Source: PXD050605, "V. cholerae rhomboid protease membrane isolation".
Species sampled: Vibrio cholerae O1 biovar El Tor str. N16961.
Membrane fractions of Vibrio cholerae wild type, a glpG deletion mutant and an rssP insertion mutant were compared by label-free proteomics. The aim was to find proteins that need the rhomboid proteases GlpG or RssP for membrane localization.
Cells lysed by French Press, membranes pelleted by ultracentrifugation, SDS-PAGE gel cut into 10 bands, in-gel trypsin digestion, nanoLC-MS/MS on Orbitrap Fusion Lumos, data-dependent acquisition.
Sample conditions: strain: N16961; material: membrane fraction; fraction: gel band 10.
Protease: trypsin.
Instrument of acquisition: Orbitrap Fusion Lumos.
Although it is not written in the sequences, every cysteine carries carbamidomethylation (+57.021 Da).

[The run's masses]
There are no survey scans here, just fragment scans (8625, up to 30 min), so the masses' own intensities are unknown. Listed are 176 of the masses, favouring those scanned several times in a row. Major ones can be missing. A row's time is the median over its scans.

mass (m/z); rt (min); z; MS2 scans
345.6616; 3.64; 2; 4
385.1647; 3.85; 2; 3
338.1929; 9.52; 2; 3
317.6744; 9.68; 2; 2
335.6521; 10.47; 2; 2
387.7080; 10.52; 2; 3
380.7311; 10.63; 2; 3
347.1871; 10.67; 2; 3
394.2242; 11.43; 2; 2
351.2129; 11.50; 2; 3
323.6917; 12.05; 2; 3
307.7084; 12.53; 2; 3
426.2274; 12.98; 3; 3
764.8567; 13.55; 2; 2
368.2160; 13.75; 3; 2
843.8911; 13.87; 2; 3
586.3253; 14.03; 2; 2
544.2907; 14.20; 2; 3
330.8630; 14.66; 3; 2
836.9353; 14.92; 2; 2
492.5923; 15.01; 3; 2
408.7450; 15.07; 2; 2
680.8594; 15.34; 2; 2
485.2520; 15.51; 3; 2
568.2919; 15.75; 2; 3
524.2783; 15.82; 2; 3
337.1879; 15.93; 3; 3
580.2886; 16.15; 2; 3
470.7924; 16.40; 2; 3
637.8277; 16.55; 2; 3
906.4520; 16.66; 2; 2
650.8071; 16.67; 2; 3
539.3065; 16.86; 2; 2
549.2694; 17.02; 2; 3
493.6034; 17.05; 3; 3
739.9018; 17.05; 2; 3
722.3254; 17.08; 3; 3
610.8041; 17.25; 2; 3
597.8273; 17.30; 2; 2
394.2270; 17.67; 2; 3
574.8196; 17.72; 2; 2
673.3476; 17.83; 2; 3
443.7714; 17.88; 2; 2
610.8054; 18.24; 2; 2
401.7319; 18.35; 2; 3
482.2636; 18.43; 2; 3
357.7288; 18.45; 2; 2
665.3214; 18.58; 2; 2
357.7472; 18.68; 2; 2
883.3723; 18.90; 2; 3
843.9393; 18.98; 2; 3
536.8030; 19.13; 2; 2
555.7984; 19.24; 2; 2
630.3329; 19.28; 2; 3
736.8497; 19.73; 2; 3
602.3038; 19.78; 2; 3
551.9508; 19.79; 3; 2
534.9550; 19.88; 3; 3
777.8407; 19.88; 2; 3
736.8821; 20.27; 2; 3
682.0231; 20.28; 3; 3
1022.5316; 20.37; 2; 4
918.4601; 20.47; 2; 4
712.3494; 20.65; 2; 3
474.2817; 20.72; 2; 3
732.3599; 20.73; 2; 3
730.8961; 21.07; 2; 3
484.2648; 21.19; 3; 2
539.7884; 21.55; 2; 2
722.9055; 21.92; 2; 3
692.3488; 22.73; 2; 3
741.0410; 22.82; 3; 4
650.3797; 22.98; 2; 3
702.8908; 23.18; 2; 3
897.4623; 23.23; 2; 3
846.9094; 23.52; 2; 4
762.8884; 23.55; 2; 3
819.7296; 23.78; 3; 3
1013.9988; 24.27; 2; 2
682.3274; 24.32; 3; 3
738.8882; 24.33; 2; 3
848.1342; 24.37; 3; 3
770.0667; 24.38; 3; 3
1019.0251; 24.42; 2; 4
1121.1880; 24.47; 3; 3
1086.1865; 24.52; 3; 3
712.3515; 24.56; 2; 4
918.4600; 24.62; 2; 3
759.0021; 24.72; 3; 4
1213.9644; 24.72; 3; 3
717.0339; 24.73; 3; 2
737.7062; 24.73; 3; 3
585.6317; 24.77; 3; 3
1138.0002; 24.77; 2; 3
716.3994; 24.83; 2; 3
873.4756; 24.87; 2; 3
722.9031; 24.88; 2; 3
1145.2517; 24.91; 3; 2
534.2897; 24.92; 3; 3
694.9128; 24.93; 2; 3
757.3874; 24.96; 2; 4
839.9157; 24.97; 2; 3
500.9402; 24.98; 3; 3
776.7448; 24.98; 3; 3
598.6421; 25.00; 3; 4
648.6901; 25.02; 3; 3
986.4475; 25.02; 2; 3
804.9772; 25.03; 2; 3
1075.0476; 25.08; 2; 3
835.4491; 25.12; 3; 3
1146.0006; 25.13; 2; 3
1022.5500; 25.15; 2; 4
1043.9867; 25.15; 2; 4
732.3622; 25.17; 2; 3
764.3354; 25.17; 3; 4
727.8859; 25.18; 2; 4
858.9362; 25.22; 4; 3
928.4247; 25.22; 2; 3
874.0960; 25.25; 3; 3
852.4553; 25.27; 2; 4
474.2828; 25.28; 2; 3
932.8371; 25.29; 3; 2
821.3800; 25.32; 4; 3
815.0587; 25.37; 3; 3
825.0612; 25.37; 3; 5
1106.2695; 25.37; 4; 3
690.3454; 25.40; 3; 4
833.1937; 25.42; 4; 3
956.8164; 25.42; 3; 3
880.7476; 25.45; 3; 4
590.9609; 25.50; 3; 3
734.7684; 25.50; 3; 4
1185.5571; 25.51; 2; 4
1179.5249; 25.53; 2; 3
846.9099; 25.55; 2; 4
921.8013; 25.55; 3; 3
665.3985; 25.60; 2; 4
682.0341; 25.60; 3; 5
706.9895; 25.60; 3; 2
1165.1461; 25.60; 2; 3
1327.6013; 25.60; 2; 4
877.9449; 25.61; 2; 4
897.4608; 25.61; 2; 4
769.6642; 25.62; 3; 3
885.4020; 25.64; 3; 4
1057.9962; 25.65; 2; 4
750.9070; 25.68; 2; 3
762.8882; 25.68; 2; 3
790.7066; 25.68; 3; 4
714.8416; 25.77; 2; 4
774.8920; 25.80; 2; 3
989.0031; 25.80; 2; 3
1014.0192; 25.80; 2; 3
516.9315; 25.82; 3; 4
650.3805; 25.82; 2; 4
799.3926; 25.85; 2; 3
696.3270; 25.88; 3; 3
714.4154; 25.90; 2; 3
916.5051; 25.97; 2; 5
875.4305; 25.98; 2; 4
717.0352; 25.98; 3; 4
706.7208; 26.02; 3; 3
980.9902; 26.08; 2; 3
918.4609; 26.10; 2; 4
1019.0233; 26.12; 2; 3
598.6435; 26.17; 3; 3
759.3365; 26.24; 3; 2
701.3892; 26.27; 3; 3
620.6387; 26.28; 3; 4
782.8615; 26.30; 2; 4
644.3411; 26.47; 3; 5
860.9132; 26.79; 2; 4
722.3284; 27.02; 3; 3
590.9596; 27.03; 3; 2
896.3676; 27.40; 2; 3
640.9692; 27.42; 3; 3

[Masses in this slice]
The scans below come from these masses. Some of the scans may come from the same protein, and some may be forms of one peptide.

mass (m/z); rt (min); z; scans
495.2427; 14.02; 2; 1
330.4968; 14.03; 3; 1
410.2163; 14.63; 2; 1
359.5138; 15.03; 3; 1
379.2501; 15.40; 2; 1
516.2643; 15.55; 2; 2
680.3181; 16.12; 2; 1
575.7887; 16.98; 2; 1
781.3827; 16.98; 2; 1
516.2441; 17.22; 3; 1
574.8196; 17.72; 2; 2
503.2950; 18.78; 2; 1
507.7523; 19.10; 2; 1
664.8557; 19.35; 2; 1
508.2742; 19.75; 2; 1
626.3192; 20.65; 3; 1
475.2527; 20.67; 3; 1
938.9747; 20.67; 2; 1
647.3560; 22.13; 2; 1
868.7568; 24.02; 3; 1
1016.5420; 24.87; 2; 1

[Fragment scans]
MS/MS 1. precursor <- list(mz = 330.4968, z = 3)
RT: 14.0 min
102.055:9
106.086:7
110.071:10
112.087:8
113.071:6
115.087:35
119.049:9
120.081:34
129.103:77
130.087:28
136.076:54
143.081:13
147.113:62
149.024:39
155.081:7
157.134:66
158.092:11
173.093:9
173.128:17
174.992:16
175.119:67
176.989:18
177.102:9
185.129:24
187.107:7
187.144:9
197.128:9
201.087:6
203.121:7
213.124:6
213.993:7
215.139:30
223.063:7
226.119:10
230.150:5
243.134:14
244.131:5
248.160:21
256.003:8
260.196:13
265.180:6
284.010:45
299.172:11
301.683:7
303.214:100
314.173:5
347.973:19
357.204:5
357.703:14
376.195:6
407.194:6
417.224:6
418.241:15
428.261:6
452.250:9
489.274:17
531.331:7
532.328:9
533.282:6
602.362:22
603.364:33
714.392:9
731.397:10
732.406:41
Match: YKDMGFTK (good)
Source protein: Adenine phosphoribosyltransferase (apt, Q9KT52)
Annotation: immonium F at 120.081, y1-H2O at 129.103, y1-NH3 at 130.087, immonium Y at 136.076, y1 at 147.113, y2-H2O at 230.150, y2 at 248.160, b3 at 407.194, y4 at 452.250

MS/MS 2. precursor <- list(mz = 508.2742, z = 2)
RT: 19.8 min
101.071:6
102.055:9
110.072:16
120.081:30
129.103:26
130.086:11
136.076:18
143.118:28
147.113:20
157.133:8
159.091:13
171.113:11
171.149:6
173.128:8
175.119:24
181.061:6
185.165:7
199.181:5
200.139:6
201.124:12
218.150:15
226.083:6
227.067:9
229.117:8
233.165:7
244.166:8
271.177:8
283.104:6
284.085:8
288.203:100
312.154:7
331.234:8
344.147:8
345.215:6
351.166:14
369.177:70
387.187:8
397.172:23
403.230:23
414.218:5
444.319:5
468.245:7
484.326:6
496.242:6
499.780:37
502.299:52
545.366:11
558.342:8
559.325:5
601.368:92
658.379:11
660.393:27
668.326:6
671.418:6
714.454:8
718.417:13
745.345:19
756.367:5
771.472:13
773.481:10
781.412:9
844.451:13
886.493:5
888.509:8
Match: unidentified

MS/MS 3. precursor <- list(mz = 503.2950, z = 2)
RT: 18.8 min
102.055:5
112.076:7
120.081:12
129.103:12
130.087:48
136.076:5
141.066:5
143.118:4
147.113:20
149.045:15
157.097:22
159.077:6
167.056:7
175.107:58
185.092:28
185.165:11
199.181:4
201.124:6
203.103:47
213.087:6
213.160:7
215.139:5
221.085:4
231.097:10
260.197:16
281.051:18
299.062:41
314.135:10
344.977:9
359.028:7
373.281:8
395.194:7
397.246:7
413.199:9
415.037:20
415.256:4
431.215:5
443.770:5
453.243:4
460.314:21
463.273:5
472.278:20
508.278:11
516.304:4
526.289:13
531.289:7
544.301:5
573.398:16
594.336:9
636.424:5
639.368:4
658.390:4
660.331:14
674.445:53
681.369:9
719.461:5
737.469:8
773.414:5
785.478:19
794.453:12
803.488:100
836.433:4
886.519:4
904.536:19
Match: TTETLSLIK (firm)
Source protein: Adenine phosphoribosyltransferase (apt, Q9KT52)
Annotation: immonium E at 102.055, y1-H2O at 129.103, y1-NH3 at 130.087, y1 at 147.113, a2 at 175.107, b2-H2O at 185.092, internal LS at 201.124, b2 at 203.103, internal TE-H2O at 213.087, internal TL at 215.139, internal TE at 231.097, y2 at 260.197, b3-H2O at 314.135, y3 at 373.281, internal TLSL at 415.256, internal ETLS at 431.215, y8-H2O²⁺ at 443.770, y4 at 460.314, y5 at 573.398, y6 at 674.445, y7-H2O at 785.478, y7 at 803.488, y8-H2O at 886.519, y8 at 904.536

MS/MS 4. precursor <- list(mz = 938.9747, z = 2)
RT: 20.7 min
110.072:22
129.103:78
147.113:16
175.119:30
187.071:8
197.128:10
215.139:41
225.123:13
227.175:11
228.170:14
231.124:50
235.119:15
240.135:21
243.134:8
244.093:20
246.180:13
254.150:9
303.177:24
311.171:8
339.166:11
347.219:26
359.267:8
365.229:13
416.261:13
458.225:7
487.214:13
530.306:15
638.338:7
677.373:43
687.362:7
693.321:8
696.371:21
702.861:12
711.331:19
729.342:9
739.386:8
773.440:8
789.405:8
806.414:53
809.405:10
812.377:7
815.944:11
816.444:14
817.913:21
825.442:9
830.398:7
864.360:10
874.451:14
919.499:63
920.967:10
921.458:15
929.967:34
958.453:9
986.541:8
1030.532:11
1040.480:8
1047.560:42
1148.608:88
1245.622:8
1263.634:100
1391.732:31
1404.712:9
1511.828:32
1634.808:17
Match: ELGGEKDTQLEFNLGAR (firm)
Source protein: Outer membrane protein beta-barrel domain-containing protein (VC_A0734, Q9KLK9)
Annotation: y1 at 175.119, internal GE at 187.071, a2 at 215.139, b2-H2O at 225.123, b2 at 243.134, internal GGE at 244.093, y3 at 303.177, b4-H2O at 339.166, y4 at 416.261, internal DTQL at 458.225, y5 at 530.306, y6 at 677.373, y12-H2O²⁺ at 687.362, y12²⁺ at 696.371, b7-H2O at 711.331, b7 at 729.342, y14²⁺ at 789.405, y7 at 806.414, y15-NH3²⁺ at 809.405, b8-H2O at 812.377, y15²⁺ at 817.913, b8 at 830.398, y16²⁺ at 874.451, y8 at 919.499, p-H2O²⁺ at 929.967, b9 at 958.453, y9-NH3 at 1030.532, y9 at 1047.560, y10 at 1148.608, y11-H2O at 1245.622, y11 at 1263.634, y12 at 1391.732, y15 at 1634.808

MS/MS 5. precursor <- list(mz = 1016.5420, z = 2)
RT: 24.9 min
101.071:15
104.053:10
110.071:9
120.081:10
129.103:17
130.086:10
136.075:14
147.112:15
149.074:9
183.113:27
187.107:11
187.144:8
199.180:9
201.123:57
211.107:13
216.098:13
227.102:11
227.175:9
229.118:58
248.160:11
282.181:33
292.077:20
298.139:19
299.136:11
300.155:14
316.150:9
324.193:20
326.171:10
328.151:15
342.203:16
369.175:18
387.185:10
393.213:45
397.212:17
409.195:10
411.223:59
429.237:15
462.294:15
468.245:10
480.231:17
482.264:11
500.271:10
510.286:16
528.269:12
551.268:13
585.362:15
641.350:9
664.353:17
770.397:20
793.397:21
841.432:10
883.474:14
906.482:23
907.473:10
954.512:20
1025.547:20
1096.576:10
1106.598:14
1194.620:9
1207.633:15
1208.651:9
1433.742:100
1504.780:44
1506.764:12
Match: EVLSVAPETSIIELAAMMK (firm)
Source protein: Inosine monophosphate dehydrogenase-related protein (VC_1031, Q9KT74)
Annotation: immonium M at 104.053, y1-H2O at 129.103, y1-NH3 at 130.086, y1 at 147.112, internal SV at 187.107, internal II-CO at 199.180, a2 at 201.123, b2-H2O at 211.107, internal PE at 227.102, internal II at 227.175, b2 at 229.118, internal APE at 298.139, b3-H2O at 324.193, internal PET at 328.151, b3 at 342.203, internal VAPE at 397.212, y3 at 409.195, b4-H2O at 411.223, b4 at 429.237, y4 at 480.231, y9²⁺ at 510.286, internal PETSI at 528.269, y5 at 551.268, internal PETSII at 641.350, y6 at 664.353, y7 at 793.397, y8 at 906.482, y10 at 1106.598, y11 at 1207.633, y13 at 1433.742, y14 at 1504.780

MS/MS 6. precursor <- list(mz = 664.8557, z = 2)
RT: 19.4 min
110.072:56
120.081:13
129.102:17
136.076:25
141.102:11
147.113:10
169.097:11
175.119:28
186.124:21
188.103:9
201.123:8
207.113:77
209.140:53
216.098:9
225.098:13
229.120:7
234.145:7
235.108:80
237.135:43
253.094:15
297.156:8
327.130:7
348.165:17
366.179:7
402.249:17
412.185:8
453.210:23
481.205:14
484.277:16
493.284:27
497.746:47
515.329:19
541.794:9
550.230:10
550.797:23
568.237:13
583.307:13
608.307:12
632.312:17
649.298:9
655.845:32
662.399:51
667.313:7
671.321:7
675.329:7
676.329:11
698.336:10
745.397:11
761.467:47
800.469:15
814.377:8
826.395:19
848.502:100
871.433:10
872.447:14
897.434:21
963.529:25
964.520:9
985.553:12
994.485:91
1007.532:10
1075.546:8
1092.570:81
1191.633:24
Match: LDDHSVFIAGVR (good)
Source protein: Outer membrane protein beta-barrel domain-containing protein (VC_A0734, Q9KLK9)
Annotation: immonium H at 110.072, immonium F at 120.081, y1 at 175.119, a2 at 201.123, b2 at 229.120, y4 at 402.249, a4 at 453.210, b4 at 481.205, y9-H2O²⁺ at 484.277, y9²⁺ at 493.284, y5 at 515.329, y10-H2O²⁺ at 541.794, b5-H2O at 550.230, y10²⁺ at 550.797, b5 at 568.237, y11²⁺ at 608.307, b6-H2O at 649.298, p-H2O²⁺ at 655.845, y6 at 662.399, b6 at 667.313, y7 at 761.467, b7 at 814.377, y8 at 848.502, y9 at 985.553
Probably mixed in: SFVPAQDFTTSK [z=2] - y1 at 147.113, y2 at 234.145, b2 at 235.108, y5 at 583.307, y6 at 698.336, y7 at 826.395, y8 at 897.434, y9 at 994.485

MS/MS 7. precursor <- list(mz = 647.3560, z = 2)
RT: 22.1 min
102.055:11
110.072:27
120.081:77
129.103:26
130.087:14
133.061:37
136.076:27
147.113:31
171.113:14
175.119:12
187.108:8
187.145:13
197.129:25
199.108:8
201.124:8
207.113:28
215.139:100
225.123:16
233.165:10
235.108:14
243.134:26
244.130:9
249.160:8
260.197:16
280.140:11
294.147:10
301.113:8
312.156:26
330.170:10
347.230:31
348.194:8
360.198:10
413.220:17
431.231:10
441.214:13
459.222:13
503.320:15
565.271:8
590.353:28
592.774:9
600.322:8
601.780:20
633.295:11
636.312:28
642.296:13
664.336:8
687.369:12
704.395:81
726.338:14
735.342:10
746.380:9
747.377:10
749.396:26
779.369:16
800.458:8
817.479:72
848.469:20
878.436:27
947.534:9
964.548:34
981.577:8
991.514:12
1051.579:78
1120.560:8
Match: ELSFLNSGVSIK (firm)
Source protein: DNA gyrase subunit B (gyrB, Q9KVX3)
Annotation: a1 at 102.055, immonium F at 120.081, y1-H2O at 129.103, y1-NH3 at 130.087, y1 at 147.113, internal VS at 187.108, internal LS at 201.124, internal SF-CO at 207.113, a2 at 215.139, b2-H2O at 225.123, internal SF at 235.108, b2 at 243.134, internal SGV at 244.130, y2 at 260.197, b3-H2O at 312.156, b3 at 330.170, y3 at 347.230, internal LSF at 348.194, b4-H2O at 459.222, y5 at 503.320, y6 at 590.353, y7-NH3 at 687.369, y7 at 704.395, y8-NH3 at 800.458, y8 at 817.479, y9 at 964.548, y10 at 1051.579

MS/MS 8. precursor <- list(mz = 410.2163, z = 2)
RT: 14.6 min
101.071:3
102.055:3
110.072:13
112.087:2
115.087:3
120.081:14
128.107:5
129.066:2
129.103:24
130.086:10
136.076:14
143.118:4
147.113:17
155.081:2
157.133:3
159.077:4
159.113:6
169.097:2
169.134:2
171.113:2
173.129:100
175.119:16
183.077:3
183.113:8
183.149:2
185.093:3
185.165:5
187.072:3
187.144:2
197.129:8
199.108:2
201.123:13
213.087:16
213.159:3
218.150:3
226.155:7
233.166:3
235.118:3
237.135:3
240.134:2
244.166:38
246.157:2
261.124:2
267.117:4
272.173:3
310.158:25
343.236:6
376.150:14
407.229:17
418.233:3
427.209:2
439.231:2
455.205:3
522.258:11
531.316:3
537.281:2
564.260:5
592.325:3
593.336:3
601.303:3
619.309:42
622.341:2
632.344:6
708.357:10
Match: SIPDYPK (firm)
Source protein: Adenine phosphoribosyltransferase (apt, Q9KT52)
Annotation: y1-H2O at 129.103, y1-NH3 at 130.086, immonium Y at 136.076, y1 at 147.113, a2 at 173.129, b2-H2O at 183.113, internal PD-CO at 185.093, b2 at 201.123, internal PD at 213.087, y2-H2O at 226.155, y2 at 244.166, internal YP at 261.124, y5²⁺ at 310.158, internal PDY at 376.150, y3 at 407.229, y4 at 522.258, y5-H2O at 601.303, y5 at 619.309

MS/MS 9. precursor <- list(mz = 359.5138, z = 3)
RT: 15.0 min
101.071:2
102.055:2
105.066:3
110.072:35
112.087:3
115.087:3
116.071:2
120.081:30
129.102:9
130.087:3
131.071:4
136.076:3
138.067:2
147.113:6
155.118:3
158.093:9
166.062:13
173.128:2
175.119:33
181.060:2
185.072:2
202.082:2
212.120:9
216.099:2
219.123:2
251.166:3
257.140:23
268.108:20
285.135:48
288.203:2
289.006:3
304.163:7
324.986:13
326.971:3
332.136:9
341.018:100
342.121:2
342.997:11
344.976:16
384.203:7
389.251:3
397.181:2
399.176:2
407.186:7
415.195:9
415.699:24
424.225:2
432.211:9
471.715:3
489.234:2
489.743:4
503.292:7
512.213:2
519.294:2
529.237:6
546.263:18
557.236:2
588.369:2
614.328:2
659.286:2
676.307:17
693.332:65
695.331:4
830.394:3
Match: VFHFNQER (firm)
Source protein: DNA gyrase subunit B (gyrB, Q9KVX3)
Annotation: immonium Q at 101.071, immonium E at 102.055, immonium H at 110.072, immonium R-NH3 at 112.087, immonium F at 120.081, y1-NH3 at 158.093, y1 at 175.119, internal FH-CO at 257.140, internal FH at 285.135, y2 at 304.163, b3 at 384.203, internal HFN at 399.176, y6-NH3²⁺ at 407.186, y3-NH3 at 415.195, y6²⁺ at 415.699, y7²⁺ at 489.234, y4-NH3 at 529.237, y4 at 546.263, y5-NH3 at 676.307, y5 at 693.332, y6 at 830.394

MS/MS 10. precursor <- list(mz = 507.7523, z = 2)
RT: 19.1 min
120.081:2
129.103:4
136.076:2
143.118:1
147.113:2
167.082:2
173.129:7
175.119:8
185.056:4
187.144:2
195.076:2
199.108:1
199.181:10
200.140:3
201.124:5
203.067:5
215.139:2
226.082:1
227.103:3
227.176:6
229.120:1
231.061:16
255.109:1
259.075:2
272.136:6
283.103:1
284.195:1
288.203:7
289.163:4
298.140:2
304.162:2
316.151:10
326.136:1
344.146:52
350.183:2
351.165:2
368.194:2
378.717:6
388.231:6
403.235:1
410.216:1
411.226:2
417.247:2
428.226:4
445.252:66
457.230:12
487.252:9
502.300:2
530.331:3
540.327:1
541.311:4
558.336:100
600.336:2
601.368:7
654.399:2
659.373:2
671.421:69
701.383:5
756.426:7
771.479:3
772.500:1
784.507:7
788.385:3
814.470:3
Match: (pyro)-QM(ox)PELIER (good)
Source protein: DNA gyrase subunit B (gyrB, Q9KVX3)
Annotation: y1 at 175.119, b2-CH4SO at 195.076, b2 at 259.075, y2 at 304.162, y6²⁺ at 378.717, y3 at 417.247, y4 at 530.331, y5 at 659.373, y6 at 756.426

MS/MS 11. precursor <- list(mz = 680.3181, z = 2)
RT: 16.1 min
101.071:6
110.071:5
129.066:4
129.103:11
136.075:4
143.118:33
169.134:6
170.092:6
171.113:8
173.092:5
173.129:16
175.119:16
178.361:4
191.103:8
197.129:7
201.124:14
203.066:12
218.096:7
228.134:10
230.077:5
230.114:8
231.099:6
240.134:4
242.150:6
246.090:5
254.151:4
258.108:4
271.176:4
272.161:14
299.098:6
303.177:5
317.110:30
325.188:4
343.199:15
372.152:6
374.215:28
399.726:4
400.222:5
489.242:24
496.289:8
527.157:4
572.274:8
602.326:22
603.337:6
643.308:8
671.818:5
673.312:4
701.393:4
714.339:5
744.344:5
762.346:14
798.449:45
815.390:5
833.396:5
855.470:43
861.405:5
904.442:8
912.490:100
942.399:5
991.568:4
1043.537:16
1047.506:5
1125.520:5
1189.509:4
Match: SDNMGGPVIDAQR (firm)
Source protein: Inosine monophosphate dehydrogenase-related protein (VC_1031, Q9KT74)
Annotation: immonium Q at 101.071, internal PV-CO at 169.134, y1 at 175.119, internal PV at 197.129, b2 at 203.066, internal NM-CO at 218.096, internal DN at 230.077, internal NM at 246.090, internal GPV at 254.151, b3-H2O at 299.098, y2 at 303.177, b3 at 317.110, y3 at 374.215, y7²⁺ at 399.726, y4 at 489.242, y5 at 602.326, y6 at 701.393, y7 at 798.449, y8 at 855.470, y9 at 912.490, y10 at 1043.537

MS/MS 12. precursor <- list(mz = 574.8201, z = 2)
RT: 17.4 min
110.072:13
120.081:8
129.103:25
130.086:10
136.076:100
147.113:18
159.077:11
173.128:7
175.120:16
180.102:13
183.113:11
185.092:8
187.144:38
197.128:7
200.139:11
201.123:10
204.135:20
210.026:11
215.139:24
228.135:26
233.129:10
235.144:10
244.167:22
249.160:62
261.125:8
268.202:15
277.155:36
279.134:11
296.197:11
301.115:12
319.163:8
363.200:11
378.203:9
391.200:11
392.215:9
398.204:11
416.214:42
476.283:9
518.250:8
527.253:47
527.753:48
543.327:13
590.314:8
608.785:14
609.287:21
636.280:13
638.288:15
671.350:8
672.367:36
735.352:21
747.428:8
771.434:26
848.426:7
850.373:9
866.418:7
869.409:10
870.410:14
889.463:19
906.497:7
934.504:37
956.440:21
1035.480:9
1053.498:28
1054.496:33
Match: TLYVETAPVR (firm)
Source protein: PhoH-like protein (VC_0961, Q9KTE1)
Annotation: immonium Y at 136.076, y1 at 175.120, a2 at 187.144, b2-H2O at 197.128, b2 at 215.139, b3 at 378.203, y5 at 543.327, y6 at 672.367, y7 at 771.434, y8 at 934.504

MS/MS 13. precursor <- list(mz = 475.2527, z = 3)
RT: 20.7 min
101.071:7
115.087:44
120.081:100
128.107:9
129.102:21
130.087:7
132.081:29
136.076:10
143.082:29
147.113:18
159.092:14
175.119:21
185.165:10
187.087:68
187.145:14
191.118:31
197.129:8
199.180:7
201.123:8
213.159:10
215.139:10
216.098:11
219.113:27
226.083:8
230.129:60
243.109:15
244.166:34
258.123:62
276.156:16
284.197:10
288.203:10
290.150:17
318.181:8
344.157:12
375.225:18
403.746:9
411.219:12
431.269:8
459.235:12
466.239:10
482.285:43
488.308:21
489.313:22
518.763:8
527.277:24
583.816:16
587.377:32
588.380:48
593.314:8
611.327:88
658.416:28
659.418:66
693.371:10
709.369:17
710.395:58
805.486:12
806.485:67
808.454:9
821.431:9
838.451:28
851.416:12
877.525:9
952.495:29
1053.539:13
Match: AWLTNQVEGHLR (firm)
Source protein: Outer membrane protein beta-barrel domain-containing protein (VC_A0734, Q9KLK9)
Annotation: immonium Q at 101.071, immonium W at 159.092, y1 at 175.119, a2 at 230.129, b2 at 258.123, y2 at 288.203, internal TNQ at 344.157, y7-NH3²⁺ at 411.219, y4 at 482.285, y9-NH3²⁺ at 518.763, y9²⁺ at 527.277, y10²⁺ at 583.816, y5-H2O at 593.314, y5 at 611.327, y6-NH3 at 693.371, y6 at 710.395, y7-NH3 at 821.431, y7 at 838.451, y8 at 952.495, y9 at 1053.539
Probably mixed in: AAFAVLVEK [z=2] - b2 at 143.082, y1 at 147.113, y2 at 276.156, b3 at 290.150, y3 at 375.225, y4 at 488.308, y5 at 587.377, y6 at 658.416, y7 at 805.486

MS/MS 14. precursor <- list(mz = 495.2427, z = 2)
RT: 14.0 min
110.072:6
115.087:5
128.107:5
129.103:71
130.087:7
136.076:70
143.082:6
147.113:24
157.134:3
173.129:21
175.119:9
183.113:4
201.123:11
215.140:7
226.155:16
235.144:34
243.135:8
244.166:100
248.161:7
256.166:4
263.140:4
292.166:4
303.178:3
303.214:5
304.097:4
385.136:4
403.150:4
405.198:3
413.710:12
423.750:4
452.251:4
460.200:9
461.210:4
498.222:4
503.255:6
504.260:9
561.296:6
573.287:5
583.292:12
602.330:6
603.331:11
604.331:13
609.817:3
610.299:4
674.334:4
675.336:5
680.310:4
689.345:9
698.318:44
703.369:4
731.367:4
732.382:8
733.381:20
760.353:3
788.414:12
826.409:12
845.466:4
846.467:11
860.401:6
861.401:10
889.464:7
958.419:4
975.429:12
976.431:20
The same neutral mass as scan 1, in a different charge state and at about the same time. Shared peaks include that scan's y1, y2 and y4.
Match: YKDMGFTK (firm)
Source protein: Adenine phosphoribosyltransferase (apt, Q9KT52)
Annotation: y1-H2O at 129.103, y1-NH3 at 130.087, immonium Y at 136.076, y1 at 147.113, y2 at 248.161, b2 at 292.166, internal DMG at 304.097, y7-NH3²⁺ at 405.198, y7²⁺ at 413.710, y4 at 452.251, y5 at 583.292, y6-H2O at 680.310, y6 at 698.318, y7 at 826.409
Probably mixed in: AALEVAEQR [z=2] - b2 at 143.082, y1 at 175.119, b3 at 256.166, y2 at 303.178, y4 at 503.255, y5 at 602.330, y6 at 731.367

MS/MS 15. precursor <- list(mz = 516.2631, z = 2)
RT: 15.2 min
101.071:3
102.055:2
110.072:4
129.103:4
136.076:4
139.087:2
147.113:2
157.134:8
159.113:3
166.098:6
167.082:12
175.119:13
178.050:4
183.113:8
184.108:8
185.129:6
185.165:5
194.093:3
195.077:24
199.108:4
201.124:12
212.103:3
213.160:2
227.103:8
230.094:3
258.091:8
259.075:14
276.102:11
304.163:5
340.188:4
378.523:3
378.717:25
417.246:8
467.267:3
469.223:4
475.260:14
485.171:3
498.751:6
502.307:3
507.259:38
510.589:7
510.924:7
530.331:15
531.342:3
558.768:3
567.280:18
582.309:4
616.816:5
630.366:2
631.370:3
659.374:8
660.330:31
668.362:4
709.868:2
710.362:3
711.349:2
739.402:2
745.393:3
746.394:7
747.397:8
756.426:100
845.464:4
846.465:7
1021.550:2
Relative to scan 10, the neutral mass is about 17.02 Da heavier. Recurring here: scan 10's y1, y2, y3, y4, y5, y6 and y6²⁺. Moved by the same mass: scan 10's b2 to 276.102.
Match: QM(ox)PELIER (firm)
Source protein: DNA gyrase subunit B (gyrB, Q9KVX3)
Annotation: a1 at 101.071, immonium E at 102.055, y1 at 175.119, internal PE-CO at 199.108, b2-CH4SO at 212.103, internal PE at 227.103, b2-H2O at 258.091, b2-NH3 at 259.075, b2 at 276.102, y2 at 304.163, internal PEL at 340.188, y6²⁺ at 378.717, y3 at 417.246, b4-NH3 at 485.171, p-H2O²⁺ at 507.259, y4 at 530.331, y5 at 659.374, b6-H2O at 710.362, y6-NH3 at 739.402, y6 at 756.426

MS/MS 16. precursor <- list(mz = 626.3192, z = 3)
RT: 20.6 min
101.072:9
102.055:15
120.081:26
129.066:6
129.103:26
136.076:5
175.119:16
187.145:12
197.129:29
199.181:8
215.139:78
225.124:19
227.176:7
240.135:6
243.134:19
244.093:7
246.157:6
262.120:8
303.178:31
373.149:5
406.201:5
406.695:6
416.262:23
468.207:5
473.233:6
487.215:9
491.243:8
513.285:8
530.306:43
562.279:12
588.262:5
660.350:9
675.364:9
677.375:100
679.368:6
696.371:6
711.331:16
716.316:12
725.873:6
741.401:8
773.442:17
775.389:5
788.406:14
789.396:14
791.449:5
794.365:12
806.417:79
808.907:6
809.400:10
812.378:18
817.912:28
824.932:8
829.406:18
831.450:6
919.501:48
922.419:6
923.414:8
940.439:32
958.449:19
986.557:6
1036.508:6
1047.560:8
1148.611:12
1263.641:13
Same neutral mass as scan 4, at another charge and at about the same time. The peaks in common include that scan's y7, y8, y9, y10, y11, y12²⁺, y14²⁺ and y15²⁺.
Match: ELGGEKDTQLEFNLGAR (firm)
Source protein: Outer membrane protein beta-barrel domain-containing protein (VC_A0734, Q9KLK9)
Annotation: immonium Q at 101.072, a1 at 102.055, immonium F at 120.081, internal GA at 129.066, y1 at 175.119, a2 at 215.139, b2-H2O at 225.124, b2 at 243.134, internal GGE at 244.093, y2 at 246.157, internal FN at 262.120, y3 at 303.178, b8-H2O²⁺ at 406.695, y4 at 416.262, b5-H2O at 468.207, internal KDTQ at 473.233, y5-NH3 at 513.285, y5 at 530.306, y6-NH3 at 660.350, y6 at 677.375, y12²⁺ at 696.371, b7-H2O at 711.331, y7-H2O at 788.406, y14²⁺ at 789.396, y7 at 806.417, y15-H2O²⁺ at 808.907, y15-NH3²⁺ at 809.400, b8-H2O at 812.378, y15²⁺ at 817.912, y8 at 919.501, b9-H2O at 940.439, b9 at 958.449, y9 at 1047.560, y10 at 1148.611, y11 at 1263.641

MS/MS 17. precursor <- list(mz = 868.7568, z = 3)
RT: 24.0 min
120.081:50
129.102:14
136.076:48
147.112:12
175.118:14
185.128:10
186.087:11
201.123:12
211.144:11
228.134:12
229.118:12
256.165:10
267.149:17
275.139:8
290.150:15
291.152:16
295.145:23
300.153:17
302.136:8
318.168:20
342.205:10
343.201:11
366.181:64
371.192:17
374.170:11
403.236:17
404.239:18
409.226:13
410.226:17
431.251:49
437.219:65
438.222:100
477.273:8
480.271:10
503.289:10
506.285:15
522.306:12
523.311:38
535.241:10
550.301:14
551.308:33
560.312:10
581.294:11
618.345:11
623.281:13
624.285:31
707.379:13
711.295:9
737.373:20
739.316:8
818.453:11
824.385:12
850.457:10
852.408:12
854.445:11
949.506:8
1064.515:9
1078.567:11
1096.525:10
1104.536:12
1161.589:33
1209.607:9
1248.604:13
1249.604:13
Match: VSDYMTLQAVTFSPDMSLSAALEK (good)
Source protein: Inosine monophosphate dehydrogenase-related protein (VC_1031, Q9KT74)
Annotation: immonium F at 120.081, y1-H2O at 129.102, immonium Y at 136.076, y1 at 147.112, b3 at 302.136, y11²⁺ at 581.294, y6 at 618.345, y8 at 818.453, y9 at 949.506, y10 at 1064.515, y11 at 1161.589, y12 at 1248.604, y12 isotope at 1249.604

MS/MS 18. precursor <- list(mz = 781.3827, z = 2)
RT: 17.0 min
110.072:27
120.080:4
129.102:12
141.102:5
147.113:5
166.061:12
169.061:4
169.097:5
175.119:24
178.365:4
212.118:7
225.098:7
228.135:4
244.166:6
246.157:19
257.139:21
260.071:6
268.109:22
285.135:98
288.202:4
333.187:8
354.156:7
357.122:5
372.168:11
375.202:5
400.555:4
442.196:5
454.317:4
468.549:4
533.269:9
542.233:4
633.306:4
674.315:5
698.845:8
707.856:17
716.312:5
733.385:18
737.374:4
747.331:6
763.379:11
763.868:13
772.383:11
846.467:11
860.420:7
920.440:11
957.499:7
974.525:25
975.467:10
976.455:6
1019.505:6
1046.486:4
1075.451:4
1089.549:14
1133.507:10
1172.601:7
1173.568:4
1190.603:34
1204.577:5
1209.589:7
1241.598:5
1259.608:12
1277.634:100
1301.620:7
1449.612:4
Match: FHSTDQLSLSAEAR (firm)
Source protein: Outer membrane protein beta-barrel domain-containing protein (VC_A0734, Q9KLK9)
Annotation: immonium H at 110.072, immonium F at 120.080, y1 at 175.119, internal HS at 225.098, y2 at 246.157, a2 at 257.139, b2 at 285.135, b3-H2O at 354.156, b3 at 372.168, y3 at 375.202, y5 at 533.269, y13-H2O²⁺ at 698.845, y13²⁺ at 707.856, y7 at 733.385, p-H2O²⁺ at 772.383, y8 at 846.467, y9-NH3 at 957.499, y9 at 974.525, y10 at 1089.549, y11-H2O at 1172.601, y11-NH3 at 1173.568, y11 at 1190.603, y12-H2O at 1259.608, y12 at 1277.634

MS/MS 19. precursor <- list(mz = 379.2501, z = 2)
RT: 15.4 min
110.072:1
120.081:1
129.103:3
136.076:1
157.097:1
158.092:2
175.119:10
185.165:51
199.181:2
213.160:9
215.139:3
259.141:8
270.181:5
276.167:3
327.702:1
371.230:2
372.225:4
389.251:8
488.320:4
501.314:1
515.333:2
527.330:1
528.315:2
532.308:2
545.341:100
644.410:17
Match: LVGVITR (firm)
Source protein: Inosine monophosphate dehydrogenase-related protein (VC_1031, Q9KT74)
Annotation: internal VG-CO at 129.103, internal VG at 157.097, y1-NH3 at 158.092, y1 at 175.119, a2 at 185.165, b2 at 213.160, internal IT at 215.139, y2-NH3 at 259.141, b3 at 270.181, y2 at 276.167, internal GVIT at 371.230, y3-NH3 at 372.225, y3 at 389.251, y4 at 488.320, y5-H2O at 527.330, y5-NH3 at 528.315, y5 at 545.341, y6 at 644.410

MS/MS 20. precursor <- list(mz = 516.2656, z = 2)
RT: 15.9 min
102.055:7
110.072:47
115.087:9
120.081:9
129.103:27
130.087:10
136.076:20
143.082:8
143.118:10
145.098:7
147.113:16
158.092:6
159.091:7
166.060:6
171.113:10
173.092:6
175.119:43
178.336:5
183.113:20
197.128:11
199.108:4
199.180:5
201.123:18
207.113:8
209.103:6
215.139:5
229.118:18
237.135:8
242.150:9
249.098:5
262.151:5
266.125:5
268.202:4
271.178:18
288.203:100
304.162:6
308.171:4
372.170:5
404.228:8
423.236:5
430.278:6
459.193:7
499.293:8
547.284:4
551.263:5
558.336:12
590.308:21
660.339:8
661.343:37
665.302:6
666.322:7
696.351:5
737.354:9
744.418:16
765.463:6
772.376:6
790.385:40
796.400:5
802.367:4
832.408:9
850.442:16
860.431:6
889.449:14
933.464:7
Match: AAVEAWTQR (firm)
Source protein: DNA gyrase subunit B (gyrB, Q9KVX3)
Annotation: immonium E at 102.055, a2 at 115.087, b2 at 143.082, y1-NH3 at 158.092, immonium W at 159.091, y1 at 175.119, b3 at 242.150, y3 at 404.228, y4 at 590.308, y5 at 661.343, y6-H2O at 772.376, y6 at 790.385, y7 at 889.449

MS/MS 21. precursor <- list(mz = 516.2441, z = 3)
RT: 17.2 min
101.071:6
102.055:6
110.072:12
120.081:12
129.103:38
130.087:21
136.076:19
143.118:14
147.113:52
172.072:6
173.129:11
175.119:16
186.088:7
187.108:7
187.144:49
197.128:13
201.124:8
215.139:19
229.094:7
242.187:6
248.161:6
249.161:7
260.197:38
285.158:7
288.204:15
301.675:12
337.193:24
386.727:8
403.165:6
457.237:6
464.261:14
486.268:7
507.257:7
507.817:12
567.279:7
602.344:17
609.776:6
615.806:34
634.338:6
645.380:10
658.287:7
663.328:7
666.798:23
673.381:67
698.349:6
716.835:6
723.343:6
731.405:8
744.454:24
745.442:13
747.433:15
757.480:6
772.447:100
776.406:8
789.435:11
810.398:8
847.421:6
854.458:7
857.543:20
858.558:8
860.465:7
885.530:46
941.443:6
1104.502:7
Match: TLNNYMDKEGFSK (firm)
Source protein: DNA gyrase subunit B (gyrB, Q9KVX3)
Annotation: immonium E at 102.055, immonium F at 120.081, y1-H2O at 129.103, y1-NH3 at 130.087, immonium Y at 136.076, y1 at 147.113, a2 at 187.144, b2-H2O at 197.128, b2 at 215.139, y5 at 567.279, y10²⁺ at 609.776, y11-NH3²⁺ at 658.287, y11²⁺ at 666.798, y12²⁺ at 723.343, y7 at 810.398, y8 at 941.443, y9 at 1104.502

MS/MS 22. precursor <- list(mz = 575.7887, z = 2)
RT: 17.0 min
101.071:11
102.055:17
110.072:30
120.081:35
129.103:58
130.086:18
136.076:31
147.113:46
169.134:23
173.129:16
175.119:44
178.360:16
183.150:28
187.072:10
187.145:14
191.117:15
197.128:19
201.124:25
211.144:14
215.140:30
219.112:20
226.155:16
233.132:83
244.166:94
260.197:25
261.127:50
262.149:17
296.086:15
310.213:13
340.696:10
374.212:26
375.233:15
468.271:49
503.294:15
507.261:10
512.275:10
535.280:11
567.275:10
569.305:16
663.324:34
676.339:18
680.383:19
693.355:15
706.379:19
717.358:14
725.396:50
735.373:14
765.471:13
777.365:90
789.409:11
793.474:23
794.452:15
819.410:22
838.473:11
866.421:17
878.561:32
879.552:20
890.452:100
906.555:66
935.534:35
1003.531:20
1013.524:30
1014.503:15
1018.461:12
Match: M(ox)LLNCQLSR (firm)
Source protein: D-amino acid dehydrogenase (dadA, Q9KTV1)
Annotation: immonium Q at 101.071, y1 at 175.119, b2-CH4SO at 197.128, a2 at 233.132, b2 at 261.127, y2 at 262.149, b3-CH4SO at 310.213, b3 at 374.212, y3 at 375.233, y4 at 503.294, p-NH3²⁺ at 567.275, y5 at 663.324, y6 at 777.365, y7 at 890.452, y8 at 1003.531

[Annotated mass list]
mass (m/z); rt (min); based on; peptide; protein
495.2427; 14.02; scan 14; YKDMGFTK; apt
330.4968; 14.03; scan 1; YKDMGFTK; apt
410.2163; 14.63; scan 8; SIPDYPK; apt
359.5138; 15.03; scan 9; VFHFNQER; gyrB
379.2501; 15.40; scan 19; LVGVITR; Inosine monophosphate dehydrogenase-related protein (Q9KT74)
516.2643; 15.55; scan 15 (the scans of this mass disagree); QM(ox)PELIER; gyrB
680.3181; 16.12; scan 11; SDNMGGPVIDAQR; Inosine monophosphate dehydrogenase-related protein (Q9KT74)
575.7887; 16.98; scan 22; M(ox)LLNCQLSR; dadA
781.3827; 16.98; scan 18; FHSTDQLSLSAEAR; Outer membrane protein beta-barrel domain-containing protein (Q9KLK9)
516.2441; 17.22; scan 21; TLNNYMDKEGFSK; gyrB
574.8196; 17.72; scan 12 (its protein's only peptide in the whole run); TLYVETAPVR; PhoH-like protein (Q9KTE1) (rests on one peptide)
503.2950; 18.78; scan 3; TTETLSLIK; apt
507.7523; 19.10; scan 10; (pyro)-QM(ox)PELIER; gyrB
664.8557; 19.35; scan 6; LDDHSVFIAGVR; Outer membrane protein beta-barrel domain-containing protein (Q9KLK9)
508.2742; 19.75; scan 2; not assigned; -
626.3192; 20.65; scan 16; ELGGEKDTQLEFNLGAR; Outer membrane protein beta-barrel domain-containing protein (Q9KLK9)
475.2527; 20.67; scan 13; AWLTNQVEGHLR; Outer membrane protein beta-barrel domain-containing protein (Q9KLK9)
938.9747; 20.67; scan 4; ELGGEKDTQLEFNLGAR; Outer membrane protein beta-barrel domain-containing protein (Q9KLK9)
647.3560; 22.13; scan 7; ELSFLNSGVSIK; gyrB
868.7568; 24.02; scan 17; VSDYMTLQAVTFSPDMSLSAALEK; Inosine monophosphate dehydrogenase-related protein (Q9KT74)
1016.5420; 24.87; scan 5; EVLSVAPETSIIELAAMMK; Inosine monophosphate dehydrogenase-related protein (Q9KT74)

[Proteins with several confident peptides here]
- Scans 1, 3, 8 and 14: 3 peptides of Adenine phosphoribosyltransferase (apt, Q9KT52). These scans cover residues 2-10, 15-21 and 50-57 of its 181 residues.
- Scans 4, 6, 13, 16 and 18: 4 peptides of Outer membrane protein beta-barrel domain-containing protein (VC_A0734, Q9KLK9). These scans cover residues 105-133 and 137-162 of its 179 residues.
- Scans 5, 11, 17 and 19: 4 peptides of Inosine monophosphate dehydrogenase-related protein (VC_1031, Q9KT74). These scans cover residues 14-37, 41-53, 88-106 and 121-127 of its 146 residues.
- Scans 7, 9, 10, 15, 20 and 21: 5 peptides of DNA gyrase subunit B (gyrB, Q9KVX3). These scans cover residues 192-203, 240-247, 293-305, 518-525 and 625-633 of its 805 residues.